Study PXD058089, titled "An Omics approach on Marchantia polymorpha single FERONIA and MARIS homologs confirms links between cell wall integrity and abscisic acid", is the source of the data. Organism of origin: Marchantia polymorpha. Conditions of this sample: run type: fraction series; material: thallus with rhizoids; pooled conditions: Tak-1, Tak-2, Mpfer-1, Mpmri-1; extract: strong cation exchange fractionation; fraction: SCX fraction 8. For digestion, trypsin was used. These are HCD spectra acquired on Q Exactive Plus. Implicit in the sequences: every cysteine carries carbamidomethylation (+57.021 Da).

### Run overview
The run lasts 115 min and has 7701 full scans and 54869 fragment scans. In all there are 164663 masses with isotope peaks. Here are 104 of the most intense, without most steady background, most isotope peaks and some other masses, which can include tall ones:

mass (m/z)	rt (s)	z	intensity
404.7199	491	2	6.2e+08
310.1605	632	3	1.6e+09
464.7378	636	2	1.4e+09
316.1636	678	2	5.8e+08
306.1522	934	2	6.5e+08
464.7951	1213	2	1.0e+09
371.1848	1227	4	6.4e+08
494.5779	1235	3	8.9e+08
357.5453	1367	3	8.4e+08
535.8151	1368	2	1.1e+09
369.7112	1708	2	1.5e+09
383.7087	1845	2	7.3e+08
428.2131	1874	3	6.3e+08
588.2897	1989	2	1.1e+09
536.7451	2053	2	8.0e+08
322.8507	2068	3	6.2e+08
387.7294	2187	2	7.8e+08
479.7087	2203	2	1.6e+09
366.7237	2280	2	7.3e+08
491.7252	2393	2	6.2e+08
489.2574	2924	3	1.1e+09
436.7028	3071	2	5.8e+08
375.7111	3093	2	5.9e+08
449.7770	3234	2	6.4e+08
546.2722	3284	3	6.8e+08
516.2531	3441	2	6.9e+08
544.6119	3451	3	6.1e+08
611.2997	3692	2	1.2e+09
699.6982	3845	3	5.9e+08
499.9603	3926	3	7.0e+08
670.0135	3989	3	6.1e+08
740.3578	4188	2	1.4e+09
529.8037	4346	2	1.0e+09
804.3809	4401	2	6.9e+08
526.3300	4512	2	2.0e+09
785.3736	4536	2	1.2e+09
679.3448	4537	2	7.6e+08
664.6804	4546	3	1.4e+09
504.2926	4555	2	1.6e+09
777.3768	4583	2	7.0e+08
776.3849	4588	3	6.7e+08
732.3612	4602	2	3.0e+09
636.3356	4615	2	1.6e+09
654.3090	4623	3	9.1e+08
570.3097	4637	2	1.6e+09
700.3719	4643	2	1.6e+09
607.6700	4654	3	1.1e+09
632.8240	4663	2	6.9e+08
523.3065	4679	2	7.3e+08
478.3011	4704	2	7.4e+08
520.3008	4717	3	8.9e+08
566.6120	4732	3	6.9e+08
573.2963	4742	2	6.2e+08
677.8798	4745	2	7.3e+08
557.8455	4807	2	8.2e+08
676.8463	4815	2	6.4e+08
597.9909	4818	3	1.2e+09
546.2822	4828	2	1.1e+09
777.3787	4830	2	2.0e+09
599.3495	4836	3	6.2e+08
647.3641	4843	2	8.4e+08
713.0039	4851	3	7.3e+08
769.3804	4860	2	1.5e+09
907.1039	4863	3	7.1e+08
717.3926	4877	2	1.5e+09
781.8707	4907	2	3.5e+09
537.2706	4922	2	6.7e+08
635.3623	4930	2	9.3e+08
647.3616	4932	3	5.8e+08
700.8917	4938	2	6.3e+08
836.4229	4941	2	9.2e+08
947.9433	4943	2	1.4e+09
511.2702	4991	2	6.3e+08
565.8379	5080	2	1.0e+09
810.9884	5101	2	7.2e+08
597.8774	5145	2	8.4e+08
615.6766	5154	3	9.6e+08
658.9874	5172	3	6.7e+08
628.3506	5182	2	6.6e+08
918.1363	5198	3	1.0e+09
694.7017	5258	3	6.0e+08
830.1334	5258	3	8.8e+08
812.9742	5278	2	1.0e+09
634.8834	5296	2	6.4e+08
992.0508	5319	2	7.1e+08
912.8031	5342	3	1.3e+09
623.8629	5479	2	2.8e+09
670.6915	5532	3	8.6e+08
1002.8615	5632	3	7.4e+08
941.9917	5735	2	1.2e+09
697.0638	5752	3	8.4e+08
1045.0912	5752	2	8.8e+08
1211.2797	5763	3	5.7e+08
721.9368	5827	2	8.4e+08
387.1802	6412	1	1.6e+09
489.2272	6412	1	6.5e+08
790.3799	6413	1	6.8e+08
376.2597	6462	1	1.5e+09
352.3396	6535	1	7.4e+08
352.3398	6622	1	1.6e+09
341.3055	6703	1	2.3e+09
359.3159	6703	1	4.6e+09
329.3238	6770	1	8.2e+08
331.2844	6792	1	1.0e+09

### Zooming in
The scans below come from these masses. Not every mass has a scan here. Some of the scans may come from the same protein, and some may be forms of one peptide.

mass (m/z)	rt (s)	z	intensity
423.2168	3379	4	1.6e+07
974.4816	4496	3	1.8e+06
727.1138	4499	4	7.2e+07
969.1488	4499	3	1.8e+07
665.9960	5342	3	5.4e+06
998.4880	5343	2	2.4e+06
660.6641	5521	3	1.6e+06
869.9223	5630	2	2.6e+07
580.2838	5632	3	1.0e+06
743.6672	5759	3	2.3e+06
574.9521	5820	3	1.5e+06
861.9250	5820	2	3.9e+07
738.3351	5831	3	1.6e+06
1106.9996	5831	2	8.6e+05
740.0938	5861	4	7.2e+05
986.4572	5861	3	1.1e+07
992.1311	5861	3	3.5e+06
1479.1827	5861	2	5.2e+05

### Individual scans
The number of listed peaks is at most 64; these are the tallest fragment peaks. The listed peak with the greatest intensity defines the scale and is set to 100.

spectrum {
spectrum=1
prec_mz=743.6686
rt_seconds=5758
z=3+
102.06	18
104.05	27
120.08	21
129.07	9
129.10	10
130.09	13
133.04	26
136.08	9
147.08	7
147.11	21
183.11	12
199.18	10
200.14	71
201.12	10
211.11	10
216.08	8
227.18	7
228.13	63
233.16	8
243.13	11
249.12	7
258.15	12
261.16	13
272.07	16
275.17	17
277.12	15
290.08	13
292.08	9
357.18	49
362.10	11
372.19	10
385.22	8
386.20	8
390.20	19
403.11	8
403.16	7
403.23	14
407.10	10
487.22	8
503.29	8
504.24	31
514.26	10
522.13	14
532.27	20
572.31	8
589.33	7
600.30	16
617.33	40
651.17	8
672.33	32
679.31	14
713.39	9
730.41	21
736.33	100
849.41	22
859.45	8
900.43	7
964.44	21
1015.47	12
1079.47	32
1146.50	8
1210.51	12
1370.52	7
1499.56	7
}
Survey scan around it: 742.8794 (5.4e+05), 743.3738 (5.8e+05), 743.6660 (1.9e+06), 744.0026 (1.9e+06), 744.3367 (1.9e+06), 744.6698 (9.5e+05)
ID: NLEFLIECMDDLGM[Oxidation]EQQK [0.99]
Source protein: Eukaryotic translation initiation factor 3 subunit H (AXG93_2520s1220, A0A176W616)
Peak annotations:
  147.11 y1 +K
  275.17 y2 +Q
  403.23 y3 +Q
  532.27 y4 +E
  679.31 y5 +M[Oxidation]
  736.33 y6 +G
  849.41 y7 +L
  964.44 y8 +D
  1079.47 y9 +D
  1210.51 y10 +M
  228.13 b2 +NL
  357.18 b3 +E
  504.24 b4 +F
  617.33 b5 +L
  730.41 b6 +I
  859.45 b7 +E
  129.10 y1-18
  130.09 y1-17
  258.15 y2-17
  385.22 y3-18
  386.20 y3-17
  514.26 y4-18
  672.33 y6-64
  1015.47 y9-64
  1146.50 y10-64
  211.11 b2-17
  487.22 b4-17
  600.30 b5-17
  713.39 b6-17
  200.14 a2
  589.33 a5
  199.18 int(LI-28)
  227.18 int(LI)
  233.16 int(FL-28)
  243.13 int(LE)
  249.12 int(EF-28)
  261.16 int(FL)
  272.07 int(EC-18)
  277.12 int(EF)
  290.08 int(EC)
  292.08 int(CM)
  362.10 int(MDD)
  372.19 int(LEF-18)
  390.20 int(LEF)
  403.16 int(IEC)
  407.10 int(CMD)
  503.29 int(LEFL)
  522.13 int(CMDD)
  102.06 immonium E
  104.05 immonium M
  120.08 immonium F
  133.04 immonium C(cam)

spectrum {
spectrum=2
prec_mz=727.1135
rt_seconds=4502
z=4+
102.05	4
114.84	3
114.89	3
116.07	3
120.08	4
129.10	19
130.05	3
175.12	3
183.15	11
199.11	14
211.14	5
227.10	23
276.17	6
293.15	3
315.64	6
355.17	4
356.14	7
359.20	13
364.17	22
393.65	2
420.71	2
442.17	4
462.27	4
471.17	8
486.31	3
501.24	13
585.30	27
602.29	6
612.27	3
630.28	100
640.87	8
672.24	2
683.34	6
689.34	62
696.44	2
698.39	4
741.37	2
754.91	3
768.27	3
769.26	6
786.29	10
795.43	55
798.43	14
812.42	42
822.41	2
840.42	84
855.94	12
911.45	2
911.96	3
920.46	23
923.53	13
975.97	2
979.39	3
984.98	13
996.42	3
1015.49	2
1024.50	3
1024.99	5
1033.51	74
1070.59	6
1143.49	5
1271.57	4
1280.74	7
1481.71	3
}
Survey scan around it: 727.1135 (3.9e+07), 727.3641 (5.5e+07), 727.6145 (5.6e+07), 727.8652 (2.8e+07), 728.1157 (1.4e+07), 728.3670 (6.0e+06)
ID: RASGEEPLPEEDSNNPLFKPIPEPSR [0.99]
Source protein: Eukaryotic translation initiation factor 3 subunit H (AXG93_2520s1220, A0A176W616)
Peak annotations:
  175.12 y1 +R
  359.20 y3 +PS
  585.30 y5 +PE
  293.15 y5^2+
  795.43 y7 +PI
  923.53 y8 +K
  462.27 y8^2+
  1070.59 y9 +F
  1280.74 y11 +PL
  640.87 y11^2+
  754.91 y13^2+ +NN
  798.43 y14^2+ +S
  855.94 y15^2+ +D
  920.46 y16^2+ +E
  984.98 y17^2+ +E
  1033.51 y18^2+ +P
  689.34 y18^3+
  501.24 b5
  630.28 b6 +E
  315.64 b6^2+
  364.17 b7^2+ +P
  840.42 b8 +L
  420.71 b8^2+
  911.45 y16-18^2+
  911.96 y16-17^2+
  975.97 y17-18^2+
  1024.50 y18-18^2+
  612.27 b6-18
  822.41 b8-18
  602.29 a6
  812.42 a8
  183.15 int(PL-28)
  199.11 int(EP-28)
  211.14 int(PL)
  227.10 int(EP)
  276.17 int(FK)
  356.14 int(EEP)
  471.17 int(PEED)
  486.31 int(PLFK)
  672.24 int(PEEDSN)
  696.44 int(PLFKPI)
  102.05 immonium E
  120.08 immonium F

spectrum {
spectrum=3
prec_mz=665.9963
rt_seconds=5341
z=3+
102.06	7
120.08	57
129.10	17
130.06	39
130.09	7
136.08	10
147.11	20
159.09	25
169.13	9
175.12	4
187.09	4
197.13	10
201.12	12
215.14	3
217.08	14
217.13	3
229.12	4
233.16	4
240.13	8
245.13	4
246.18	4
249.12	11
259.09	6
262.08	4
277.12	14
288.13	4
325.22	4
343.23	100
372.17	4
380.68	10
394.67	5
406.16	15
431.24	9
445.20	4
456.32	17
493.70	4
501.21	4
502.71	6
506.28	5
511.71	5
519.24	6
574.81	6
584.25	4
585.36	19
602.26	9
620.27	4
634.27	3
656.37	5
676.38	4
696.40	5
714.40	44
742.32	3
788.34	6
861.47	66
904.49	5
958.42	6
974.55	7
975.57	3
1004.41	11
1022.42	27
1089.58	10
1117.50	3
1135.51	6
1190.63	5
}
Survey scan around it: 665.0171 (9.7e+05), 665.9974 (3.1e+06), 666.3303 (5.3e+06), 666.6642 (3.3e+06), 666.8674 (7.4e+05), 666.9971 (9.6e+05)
ID: EKNM[Oxidation]TWTDIFEEIPVK [0.99]
Source protein: Eukaryotic translation initiation factor 3 subunit H (AXG93_2520s1220, A0A176W616)
Peak annotations:
  147.11 y1 +K
  246.18 y2 +V
  343.23 y3 +P
  456.32 y4 +I
  585.36 y5 +E
  714.40 y6 +E
  861.47 y7 +F
  431.24 y7^2+
  974.55 y8 +I
  1089.58 y9 +D
  1190.63 y10 +T
  620.27 b5
  1022.42 b8 +WTD
  511.71 b8^2+
  1135.51 b9 +I
  129.10 y1-18
  130.09 y1-17
  325.22 y3-18
  696.40 y6-18
  240.13 b2-18
  501.21 b4-18
  602.26 b5-18
  788.34 b6-18
  394.67 b6-18^2+
  445.20 b7-18^2+
  958.42 b8-64
  1004.41 b8-18
  502.71 b8-18^2+
  1117.50 b9-18
  102.06 a1
  169.13 int(PV-28)
  197.13 int(PV)
  201.12 int(DI-28)
  217.08 int(TD)
  229.12 int(DI)
  249.12 int(FE-28)
  259.09 int(EE)
  262.08 int(NM[Oxidation])
  277.12 int(FE)
  288.13 int(TW)
  372.17 int(EEI)
  406.16 int(FEE)
  120.08 immonium F
  159.09 immonium W

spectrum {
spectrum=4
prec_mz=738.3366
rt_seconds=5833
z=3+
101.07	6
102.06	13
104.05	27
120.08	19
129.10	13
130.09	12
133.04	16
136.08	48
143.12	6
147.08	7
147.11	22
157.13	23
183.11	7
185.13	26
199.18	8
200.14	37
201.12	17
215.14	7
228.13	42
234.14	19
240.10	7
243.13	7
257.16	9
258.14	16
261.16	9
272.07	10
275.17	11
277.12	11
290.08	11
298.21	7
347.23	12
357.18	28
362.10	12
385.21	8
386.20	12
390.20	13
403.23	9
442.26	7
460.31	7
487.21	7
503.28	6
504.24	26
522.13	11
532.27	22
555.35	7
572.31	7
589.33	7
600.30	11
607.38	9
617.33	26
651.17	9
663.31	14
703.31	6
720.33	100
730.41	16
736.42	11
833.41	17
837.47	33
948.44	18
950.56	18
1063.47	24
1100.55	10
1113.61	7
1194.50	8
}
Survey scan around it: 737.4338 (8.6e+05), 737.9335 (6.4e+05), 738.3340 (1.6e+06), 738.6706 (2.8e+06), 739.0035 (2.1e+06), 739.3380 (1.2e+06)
Compared with scan 1, the neutral mass is about 16.00 Da lighter. Recurring here: scan 1's b3, b4, b5, b6, y1, y2, y3 and y4. Moved by the same mass: that scan's y5 to 663.31, y6 to 720.33, y7 to 833.41, y8 to 948.44, y9 to 1063.47.
ID: NLEFLIECMDDLGMEQQK [0.99]
Source protein: Eukaryotic translation initiation factor 3 subunit H (AXG93_2520s1220, A0A176W616)
Peak annotations:
  147.11 y1 +K
  275.17 y2 +Q
  403.23 y3 +Q
  532.27 y4 +E
  663.31 y5 +M
  720.33 y6 +G
  833.41 y7 +L
  948.44 y8 +D
  1063.47 y9 +D
  1194.50 y10 +M
  228.13 b2 +NL
  357.18 b3 +E
  504.24 b4 +F
  617.33 b5 +L
  730.41 b6 +I
  129.10 y1-18
  130.09 y1-17
  257.16 y2-18
  258.14 y2-17
  386.20 y3-17
  703.31 y6-17
  487.21 b4-17
  600.30 b5-17
  200.14 a2
  589.33 a5
  215.14 int(LE-28)
  243.13 int(LE)
  261.16 int(FL)
  272.07 int(EC-18)
  277.12 int(EF)
  290.08 int(EC)
  362.10 int(MDD)
  390.20 int(LEF)
  503.28 int(LEFL)
  522.13 int(CMDD)
  101.07 immonium Q
  102.06 immonium E
  104.05 immonium M
  120.08 immonium F
  133.04 immonium C(cam)

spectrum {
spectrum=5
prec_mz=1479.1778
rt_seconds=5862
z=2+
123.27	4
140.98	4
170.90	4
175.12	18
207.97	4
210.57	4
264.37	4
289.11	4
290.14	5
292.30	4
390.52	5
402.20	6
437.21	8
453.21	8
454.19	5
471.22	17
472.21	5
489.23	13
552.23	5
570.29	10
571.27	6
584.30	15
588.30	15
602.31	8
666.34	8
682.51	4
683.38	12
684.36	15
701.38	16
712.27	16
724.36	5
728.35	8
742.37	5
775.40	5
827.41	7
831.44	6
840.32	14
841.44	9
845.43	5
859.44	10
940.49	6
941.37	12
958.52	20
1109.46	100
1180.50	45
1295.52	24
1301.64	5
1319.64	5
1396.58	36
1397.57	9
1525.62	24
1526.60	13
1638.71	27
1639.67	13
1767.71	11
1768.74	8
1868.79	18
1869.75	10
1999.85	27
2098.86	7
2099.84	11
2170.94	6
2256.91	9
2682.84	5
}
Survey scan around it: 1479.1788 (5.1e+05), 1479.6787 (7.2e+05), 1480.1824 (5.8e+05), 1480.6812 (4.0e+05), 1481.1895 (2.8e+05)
ID: ISNSSLVSAVMTELETDAPATQCDFDR [0.99]
Source protein: Eukaryotic translation initiation factor 3 subunit H (AXG93_2520s1220, A0A176W616)
Peak annotations:
  175.12 y1 +R
  290.14 y2 +D
  437.21 y3 +F
  552.23 y4 +D
  712.27 y5 +C
  840.32 y6 +Q
  941.37 y7 +T
  1109.46 y9 +PA
  1180.50 y10 +A
  1295.52 y11 +D
  1396.58 y12 +T
  1525.62 y13 +E
  1638.71 y14 +L
  1868.79 y16 +TE
  1999.85 y17 +M
  2098.86 y18 +V
  402.20 b4
  489.23 b5 +S
  602.31 b6 +L
  701.38 b7 +V
  859.44 b9 +SA
  958.52 b10 +V
  1319.64 b13 +MTE
  471.22 b5-18
  584.30 b6-18
  683.38 b7-18
  684.36 b7-17
  841.44 b9-18
  940.49 b10-18
  1301.64 b13-18
  289.11 int(SNS)

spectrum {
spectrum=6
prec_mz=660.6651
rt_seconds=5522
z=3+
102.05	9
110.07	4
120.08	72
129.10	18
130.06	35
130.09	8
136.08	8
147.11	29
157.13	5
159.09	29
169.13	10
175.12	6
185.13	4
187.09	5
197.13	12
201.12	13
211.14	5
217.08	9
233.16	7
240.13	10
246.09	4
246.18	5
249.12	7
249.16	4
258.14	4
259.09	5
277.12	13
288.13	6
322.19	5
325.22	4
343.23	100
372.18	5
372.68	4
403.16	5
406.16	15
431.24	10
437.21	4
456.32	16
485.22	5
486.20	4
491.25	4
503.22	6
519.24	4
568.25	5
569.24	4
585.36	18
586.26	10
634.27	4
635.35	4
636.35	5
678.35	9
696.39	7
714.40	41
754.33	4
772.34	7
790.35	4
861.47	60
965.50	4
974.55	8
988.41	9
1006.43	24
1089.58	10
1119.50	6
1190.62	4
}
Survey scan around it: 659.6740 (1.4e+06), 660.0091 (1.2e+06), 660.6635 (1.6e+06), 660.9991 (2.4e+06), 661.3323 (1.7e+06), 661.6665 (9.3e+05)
Against scan 3, this peptide measures about 15.99 Da lighter. The peaks in common include scan 3's y4, y5, y6, y7, y7^2+, y8, y9 and y10. Shifted by that mass: that scan's b8 to 1006.43, b9 to 1119.50.
ID: EKNMTWTDIFEEIPVK [0.99]
Source protein: Eukaryotic translation initiation factor 3 subunit H (AXG93_2520s1220, A0A176W616)
Peak annotations:
  147.11 y1 +K
  246.18 y2 +V
  343.23 y3 +P
  456.32 y4 +I
  585.36 y5 +E
  714.40 y6 +E
  861.47 y7 +F
  431.24 y7^2+
  974.55 y8 +I
  1089.58 y9 +D
  1190.62 y10 +T
  258.14 b2 +EK
  372.18 b3 +N
  503.22 b4 +M
  790.35 b6 +TW
  1006.43 b8 +TD
  1119.50 b9 +I
  129.10 y1-18
  130.09 y1-17
  325.22 y3-18
  696.39 y6-18
  240.13 b2-18
  485.22 b4-18
  486.20 b4-17
  586.26 b5-18
  772.34 b6-18
  988.41 b8-18
  102.05 a1
  169.13 int(PV-28)
  197.13 int(PV)
  211.14 int(IP)
  217.08 int(TD)
  246.09 int(NM)
  249.12 int(FE-28)
  259.09 int(EE)
  277.12 int(FE)
  288.13 int(TW)
  403.16 int(WTD)
  406.16 int(FEE)
  519.24 int(IFEE)
  120.08 immonium F
  159.09 immonium W

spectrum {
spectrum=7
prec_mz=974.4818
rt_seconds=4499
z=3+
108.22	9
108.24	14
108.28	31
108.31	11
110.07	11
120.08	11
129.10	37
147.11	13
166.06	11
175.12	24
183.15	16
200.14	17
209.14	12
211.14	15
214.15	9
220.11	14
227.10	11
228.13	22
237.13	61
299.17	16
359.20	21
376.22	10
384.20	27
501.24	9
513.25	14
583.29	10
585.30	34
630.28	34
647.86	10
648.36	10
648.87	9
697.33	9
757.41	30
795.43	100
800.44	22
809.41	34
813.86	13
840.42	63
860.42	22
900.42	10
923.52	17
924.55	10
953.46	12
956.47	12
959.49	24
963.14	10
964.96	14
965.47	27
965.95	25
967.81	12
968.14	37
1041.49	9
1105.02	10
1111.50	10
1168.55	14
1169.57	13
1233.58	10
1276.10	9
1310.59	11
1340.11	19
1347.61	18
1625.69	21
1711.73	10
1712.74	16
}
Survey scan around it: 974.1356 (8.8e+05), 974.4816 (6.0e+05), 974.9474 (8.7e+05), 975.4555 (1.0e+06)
ID: RASGEEPLPEEDSNNP[Oxidation]LFKPIPEPSR [0.35]
Source protein: Eukaryotic translation initiation factor 3 subunit H (AXG93_2520s1220, A0A176W616), if the peptide is right
Peak annotations:
  175.12 y1 +R
  359.20 y3 +PS
  585.30 y5 +PE
  795.43 y7 +PI
  923.52 y8 +K
  648.87 y11^2+ +P[Oxidation]LF
  1041.49 y18^2+
  501.24 b5
  630.28 b6 +E
  840.42 b8 +PL
  1310.59 b12
  1625.69 b15 +SNN
  120.08 immonium F

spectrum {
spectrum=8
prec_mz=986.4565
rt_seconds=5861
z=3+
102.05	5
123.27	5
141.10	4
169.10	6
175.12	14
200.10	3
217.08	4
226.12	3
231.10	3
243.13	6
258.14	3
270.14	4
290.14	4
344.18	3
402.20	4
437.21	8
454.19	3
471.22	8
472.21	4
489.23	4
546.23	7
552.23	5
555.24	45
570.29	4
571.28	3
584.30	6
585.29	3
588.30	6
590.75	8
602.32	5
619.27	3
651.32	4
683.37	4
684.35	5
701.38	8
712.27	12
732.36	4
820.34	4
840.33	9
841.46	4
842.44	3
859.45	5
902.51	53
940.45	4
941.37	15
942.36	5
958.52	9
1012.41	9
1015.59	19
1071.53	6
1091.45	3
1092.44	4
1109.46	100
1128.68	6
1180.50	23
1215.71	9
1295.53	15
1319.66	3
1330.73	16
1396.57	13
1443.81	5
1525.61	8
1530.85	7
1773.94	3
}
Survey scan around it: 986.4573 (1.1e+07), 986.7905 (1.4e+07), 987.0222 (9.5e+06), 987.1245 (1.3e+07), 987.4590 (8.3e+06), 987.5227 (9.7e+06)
The same neutral mass as scan 5, in a different charge state and at about the same time. The peaks in common include scan 5's y5, y6, y7, y9, y10, y11, y12 and y13.
ID: ISNSSLVSAVMTELETDAPATQCDFDR [0.99]
Source protein: Eukaryotic translation initiation factor 3 subunit H (AXG93_2520s1220, A0A176W616)
Peak annotations:
  175.12 y1 +R
  290.14 y2 +D
  437.21 y3 +F
  712.27 y5 +CD
  840.33 y6 +Q
  941.37 y7 +T
  1012.41 y8 +A
  1109.46 y9 +P
  555.24 y9^2+
  1180.50 y10 +A
  590.75 y10^2+
  1295.53 y11 +D
  1396.57 y12 +T
  1525.61 y13 +E
  402.20 b4
  489.23 b5 +S
  701.38 b7 +LV
  859.45 b9 +SA
  958.52 b10 +V
  1091.45 y9-18
  1092.44 y9-17
  546.23 y9-18^2+
  471.22 b5-18
  584.30 b6-18
  683.37 b7-18
  684.35 b7-17
  141.10 int(AP-28)
  169.10 int(AP)
  217.08 int(TD)
  231.10 int(TE)
  243.13 int(EL)
  258.14 int(VSA)
  270.14 int(PAT)
  344.18 int(TEL)
  102.05 immonium E

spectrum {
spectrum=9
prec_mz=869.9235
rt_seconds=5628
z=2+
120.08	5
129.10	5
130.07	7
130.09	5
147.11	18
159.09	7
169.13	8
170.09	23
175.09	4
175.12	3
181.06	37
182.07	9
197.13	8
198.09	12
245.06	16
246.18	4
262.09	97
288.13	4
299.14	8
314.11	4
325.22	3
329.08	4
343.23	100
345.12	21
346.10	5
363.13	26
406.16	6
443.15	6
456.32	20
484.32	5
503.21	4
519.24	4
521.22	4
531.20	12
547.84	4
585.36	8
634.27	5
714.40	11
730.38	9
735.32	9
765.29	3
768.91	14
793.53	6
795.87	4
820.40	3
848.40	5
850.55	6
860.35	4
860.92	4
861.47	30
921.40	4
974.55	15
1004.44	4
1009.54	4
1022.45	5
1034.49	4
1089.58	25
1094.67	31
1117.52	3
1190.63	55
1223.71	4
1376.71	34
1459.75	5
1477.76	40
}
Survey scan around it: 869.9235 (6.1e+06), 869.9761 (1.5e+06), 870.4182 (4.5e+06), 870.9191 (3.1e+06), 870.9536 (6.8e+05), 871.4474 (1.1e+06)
Compared with scan 3, this peptide measures about 257.13 Da lighter. Shared peaks include scan 3's y3, y4, y5, y6, y7, y8, y9 and y10. Moved by the same mass: scan 3's b5 to 363.13 (b3 here), b8 to 765.29 (b6 here).
ID: NM[Oxidation]TWTDIFEEIPVK [0.99]
Source protein: Eukaryotic translation initiation factor 3 subunit H (AXG93_2520s1220, A0A176W616)
Peak annotations:
  147.11 y1 +K
  246.18 y2 +V
  343.23 y3 +P
  456.32 y4 +I
  585.36 y5 +E
  714.40 y6 +E
  861.47 y7 +F
  974.55 y8 +I
  1089.58 y9 +D
  1190.63 y10 +T
  1376.71 y11 +W
  1477.76 y12 +T
  262.09 b2 +NM[Oxidation]
  363.13 b3 +T
  765.29 b6 +WTD
  129.10 y1-18
  130.09 y1-17
  325.22 y3-18
  1459.75 y12-18
  730.38 y12-18^2+
  198.09 b2-64
  245.06 b2-17
  299.14 b3-64
  345.12 b3-18
  346.10 b3-17
  531.20 b4-18
  860.92 p-18^2+
  169.13 int(PV-28)
  197.13 int(PV)
  288.13 int(TW)
  406.16 int(FEE)
  519.24 int(IFEE)
  120.08 immonium F
  159.09 immonium W

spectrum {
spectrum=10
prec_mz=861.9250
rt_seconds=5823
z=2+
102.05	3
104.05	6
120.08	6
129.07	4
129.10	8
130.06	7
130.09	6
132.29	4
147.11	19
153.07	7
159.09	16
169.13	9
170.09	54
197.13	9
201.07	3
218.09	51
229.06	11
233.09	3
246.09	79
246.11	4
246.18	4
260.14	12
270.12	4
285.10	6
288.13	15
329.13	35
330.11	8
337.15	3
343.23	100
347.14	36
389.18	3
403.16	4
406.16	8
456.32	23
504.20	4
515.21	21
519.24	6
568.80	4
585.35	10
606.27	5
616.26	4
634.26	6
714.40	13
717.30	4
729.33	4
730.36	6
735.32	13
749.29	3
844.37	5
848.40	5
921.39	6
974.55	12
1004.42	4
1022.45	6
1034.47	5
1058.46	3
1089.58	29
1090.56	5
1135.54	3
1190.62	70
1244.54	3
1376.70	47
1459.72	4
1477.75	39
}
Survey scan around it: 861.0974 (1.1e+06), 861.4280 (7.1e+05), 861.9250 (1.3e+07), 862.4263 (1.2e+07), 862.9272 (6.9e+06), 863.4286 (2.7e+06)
Compared with scan 9, this peptide measures about 16.00 Da lighter. Shared peaks include that scan's y4, y5, y6, y8, y9, y10, y11 and y12. Shifted by that mass: that scan's b2 to 246.09, b3 to 347.14, b6 to 749.29.
ID: NMTWTDIFEEIPVK [0.99]
Source protein: Eukaryotic translation initiation factor 3 subunit H (AXG93_2520s1220, A0A176W616)
Peak annotations:
  147.11 y1 +K
  246.18 y2 +V
  343.23 y3 +P
  456.32 y4 +I
  585.35 y5 +E
  714.40 y6 +E
  974.55 y8 +IF
  1089.58 y9 +D
  1190.62 y10 +T
  1376.70 y11 +W
  1477.75 y12 +T
  246.09 b2 +NM
  347.14 b3 +T
  634.26 b5 +WT
  749.29 b6 +D
  129.10 y1-18
  130.09 y1-17
  229.06 b2-17
  329.13 b3-18
  330.11 b3-17
  515.21 b4-18
  616.26 b5-18
  844.37 b7-18
  218.09 a2
  169.13 int(PV-28)
  197.13 int(PV)
  233.09 int(MT)
  260.14 int(TW-28)
  270.12 int(TW-18)
  288.13 int(TW)
  389.18 int(TWT)
  403.16 int(WTD)
  406.16 int(FEE)
  504.20 int(TWTD)
  519.24 int(IFEE)
  102.05 immonium E
  104.05 immonium M
  120.08 immonium F
  159.09 immonium W

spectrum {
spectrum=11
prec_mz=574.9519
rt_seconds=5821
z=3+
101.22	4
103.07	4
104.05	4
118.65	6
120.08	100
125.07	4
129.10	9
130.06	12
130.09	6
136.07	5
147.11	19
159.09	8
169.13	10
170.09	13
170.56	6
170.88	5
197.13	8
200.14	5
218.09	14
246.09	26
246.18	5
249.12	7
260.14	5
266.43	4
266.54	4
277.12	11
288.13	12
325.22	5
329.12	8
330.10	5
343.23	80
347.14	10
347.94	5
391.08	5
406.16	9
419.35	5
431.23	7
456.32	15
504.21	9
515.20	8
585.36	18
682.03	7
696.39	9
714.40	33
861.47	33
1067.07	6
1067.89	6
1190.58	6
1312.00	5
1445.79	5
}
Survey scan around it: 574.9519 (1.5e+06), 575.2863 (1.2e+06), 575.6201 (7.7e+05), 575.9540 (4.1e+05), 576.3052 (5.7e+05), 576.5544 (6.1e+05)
The same neutral mass as scan 10, in a different charge state and at about the same time. Shared peaks include scan 10's b2, b3, y1, y2, y3, y4, y5 and y6.
ID: NMTWTDIFEEIPVK [0.99]
Source protein: Eukaryotic translation initiation factor 3 subunit H (AXG93_2520s1220, A0A176W616)
Peak annotations:
  147.11 y1 +K
  246.18 y2 +V
  343.23 y3 +P
  456.32 y4 +I
  585.36 y5 +E
  714.40 y6 +E
  861.47 y7 +F
  431.23 y7^2+
  246.09 b2 +NM
  347.14 b3 +T
  129.10 y1-18
  130.09 y1-17
  325.22 y3-18
  696.39 y6-18
  329.12 b3-18
  330.10 b3-17
  515.20 b4-18
  218.09 a2
  169.13 int(PV-28)
  197.13 int(PV)
  249.12 int(FE-28)
  260.14 int(TW-28)
  277.12 int(FE)
  288.13 int(TW)
  406.16 int(FEE)
  504.21 int(TWTD)
  104.05 immonium M
  120.08 immonium F
  159.09 immonium W

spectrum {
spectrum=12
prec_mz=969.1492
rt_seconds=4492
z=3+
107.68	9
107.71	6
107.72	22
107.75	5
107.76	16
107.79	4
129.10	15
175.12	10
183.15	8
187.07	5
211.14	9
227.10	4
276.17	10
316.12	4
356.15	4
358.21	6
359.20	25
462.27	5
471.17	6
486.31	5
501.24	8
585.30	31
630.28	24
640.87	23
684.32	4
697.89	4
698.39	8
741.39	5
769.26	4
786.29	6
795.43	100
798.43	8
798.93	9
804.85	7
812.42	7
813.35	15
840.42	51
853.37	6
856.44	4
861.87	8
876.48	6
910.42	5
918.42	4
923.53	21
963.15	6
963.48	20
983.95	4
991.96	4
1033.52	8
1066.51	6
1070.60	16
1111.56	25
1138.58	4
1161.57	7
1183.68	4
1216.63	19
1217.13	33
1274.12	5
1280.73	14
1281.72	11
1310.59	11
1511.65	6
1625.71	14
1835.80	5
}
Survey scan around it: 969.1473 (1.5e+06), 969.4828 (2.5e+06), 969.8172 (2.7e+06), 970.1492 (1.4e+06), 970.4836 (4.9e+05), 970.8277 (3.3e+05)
The same neutral mass as scan 2, in a different charge state and at about the same time. Shared peaks include that scan's y7, y8, y8^2+, y9, y11, y11^2+, y14^2+ and y18^2+.
ID: RASGEEPLPEEDSNNPLFKPIPEPSR [0.99]
Source protein: Eukaryotic translation initiation factor 3 subunit H (AXG93_2520s1220, A0A176W616)
Peak annotations:
  175.12 y1 +R
  359.20 y3 +PS
  585.30 y5 +PE
  698.39 y6 +I
  795.43 y7 +P
  923.53 y8 +K
  462.27 y8^2+
  1070.60 y9 +F
  1183.68 y10 +L
  1280.73 y11 +P
  640.87 y11^2+
  697.89 y12^2+ +N
  798.43 y14^2+ +SN
  1033.52 y18^2+
  1138.58 y20^2+ +PL
  501.24 b5
  630.28 b6 +E
  840.42 b8 +PL
  1066.51 b10 +PE
  1310.59 b12 +ED
  1511.65 b14 +SN
  1625.71 b15 +N
  813.35 b15^2+
  861.87 b16^2+ +P
  918.42 b17^2+ +L
  991.96 b18^2+ +F
  1274.12 b23^2+
  804.85 b15-17^2+
  853.37 b16-17^2+
  812.42 a8
  963.15 p-18^3+
  963.48 p-17^3+
  183.15 int(PL-28)
  187.07 int(GE)
  211.14 int(PL)
  227.10 int(EP)
  276.17 int(FK)
  316.12 int(GEE)
  356.15 int(EEP)
  358.21 int(PLF)
  471.17 int(PEED)
  486.31 int(PLFK)
  798.93 y14^2+ isotope

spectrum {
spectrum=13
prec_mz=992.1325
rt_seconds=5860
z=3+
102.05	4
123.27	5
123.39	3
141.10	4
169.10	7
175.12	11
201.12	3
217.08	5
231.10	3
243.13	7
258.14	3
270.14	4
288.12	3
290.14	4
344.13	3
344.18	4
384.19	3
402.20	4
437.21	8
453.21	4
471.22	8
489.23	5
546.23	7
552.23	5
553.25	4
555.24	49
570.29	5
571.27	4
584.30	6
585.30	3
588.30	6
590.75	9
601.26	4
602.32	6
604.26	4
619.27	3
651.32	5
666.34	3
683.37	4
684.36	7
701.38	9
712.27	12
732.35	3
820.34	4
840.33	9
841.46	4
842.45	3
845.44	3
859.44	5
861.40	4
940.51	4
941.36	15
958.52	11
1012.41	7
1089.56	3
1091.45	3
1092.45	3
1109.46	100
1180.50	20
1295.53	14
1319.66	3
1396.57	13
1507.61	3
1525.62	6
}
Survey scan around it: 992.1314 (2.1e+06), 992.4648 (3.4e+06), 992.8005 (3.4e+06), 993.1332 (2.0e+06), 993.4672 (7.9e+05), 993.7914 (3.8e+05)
ID: ISNSSLVSAVM[Oxidation]TELETDAPATQCDFDR at M+1 [0.90]
Source protein: Eukaryotic translation initiation factor 3 subunit H (AXG93_2520s1220, A0A176W616)
Peak annotations:
  175.12 y1 +R
  290.14 y2 +D
  437.21 y3 +F
  712.27 y5 +CD
  840.33 y6 +Q
  1012.41 y8 +AT
  1109.46 y9 +P
  555.24 y9^2+
  1180.50 y10 +A
  590.75 y10^2+
  1295.53 y11 +D
  1396.57 y12 +T
  1525.62 y13 +E
  201.12 b2 +IS
  402.20 b4 +NS
  489.23 b5 +S
  701.38 b7 +LV
  859.44 b9 +SA
  958.52 b10 +V
  1091.45 y9-18
  1092.45 y9-17
  546.23 y9-18^2+
  1507.61 y13-18
  384.19 b4-18
  471.22 b5-18
  584.30 b6-18
  683.37 b7-18
  684.36 b7-17
  940.51 b10-18
  141.10 int(AP-28)
  169.10 int(AP)
  217.08 int(TD)
  231.10 int(TE)
  243.13 int(EL)
  258.14 int(VSA)
  270.14 int(PAT)
  288.12 int(TDA)
  344.18 int(TEL)
  102.05 immonium E

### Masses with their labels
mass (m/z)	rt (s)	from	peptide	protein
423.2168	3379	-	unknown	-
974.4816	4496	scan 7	RASGEEPLPEEDSNNP[Oxidation]LFKPIPEPSR (only a guess)	Eukaryotic translation initiation factor 3 subunit H (A0A176W616), if the peptide is right
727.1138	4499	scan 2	RASGEEPLPEEDSNNPLFKPIPEPSR	Eukaryotic translation initiation factor 3 subunit H (A0A176W616)
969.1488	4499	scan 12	RASGEEPLPEEDSNNPLFKPIPEPSR	Eukaryotic translation initiation factor 3 subunit H (A0A176W616)
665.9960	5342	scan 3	EKNM[Oxidation]TWTDIFEEIPVK	Eukaryotic translation initiation factor 3 subunit H (A0A176W616)
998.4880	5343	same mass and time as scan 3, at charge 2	EKNM[Oxidation]TWTDIFEEIPVK	Eukaryotic translation initiation factor 3 subunit H (A0A176W616)
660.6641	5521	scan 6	EKNMTWTDIFEEIPVK	Eukaryotic translation initiation factor 3 subunit H (A0A176W616)
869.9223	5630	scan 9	NM[Oxidation]TWTDIFEEIPVK	Eukaryotic translation initiation factor 3 subunit H (A0A176W616)
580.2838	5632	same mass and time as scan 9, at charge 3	NM[Oxidation]TWTDIFEEIPVK	Eukaryotic translation initiation factor 3 subunit H (A0A176W616)
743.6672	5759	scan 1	NLEFLIECMDDLGM[Oxidation]EQQK	Eukaryotic translation initiation factor 3 subunit H (A0A176W616)
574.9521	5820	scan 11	NMTWTDIFEEIPVK	Eukaryotic translation initiation factor 3 subunit H (A0A176W616)
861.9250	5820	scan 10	NMTWTDIFEEIPVK	Eukaryotic translation initiation factor 3 subunit H (A0A176W616)
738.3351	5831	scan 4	NLEFLIECMDDLGMEQQK	Eukaryotic translation initiation factor 3 subunit H (A0A176W616)
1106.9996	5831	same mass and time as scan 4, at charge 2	NLEFLIECMDDLGMEQQK	Eukaryotic translation initiation factor 3 subunit H (A0A176W616)
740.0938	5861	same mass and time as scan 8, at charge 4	ISNSSLVSAVMTELETDAPATQCDFDR	Eukaryotic translation initiation factor 3 subunit H (A0A176W616)
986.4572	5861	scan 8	ISNSSLVSAVMTELETDAPATQCDFDR	Eukaryotic translation initiation factor 3 subunit H (A0A176W616)
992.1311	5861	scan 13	ISNSSLVSAVM[Oxidation]TELETDAPATQCDFDR at M+1	Eukaryotic translation initiation factor 3 subunit H (A0A176W616)
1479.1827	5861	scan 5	ISNSSLVSAVMTELETDAPATQCDFDR	Eukaryotic translation initiation factor 3 subunit H (A0A176W616)

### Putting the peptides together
- Scans 1, 2, 3, 4, 5, 6, 8, 9, 10, 11, 12 and 13: 5 peptides of Eukaryotic translation initiation factor 3 subunit H (AXG93_2520s1220, A0A176W616). These scans cover residues 220-262, 274-291 and 321-346 of its 382 residues. Scan 7 may belong here too.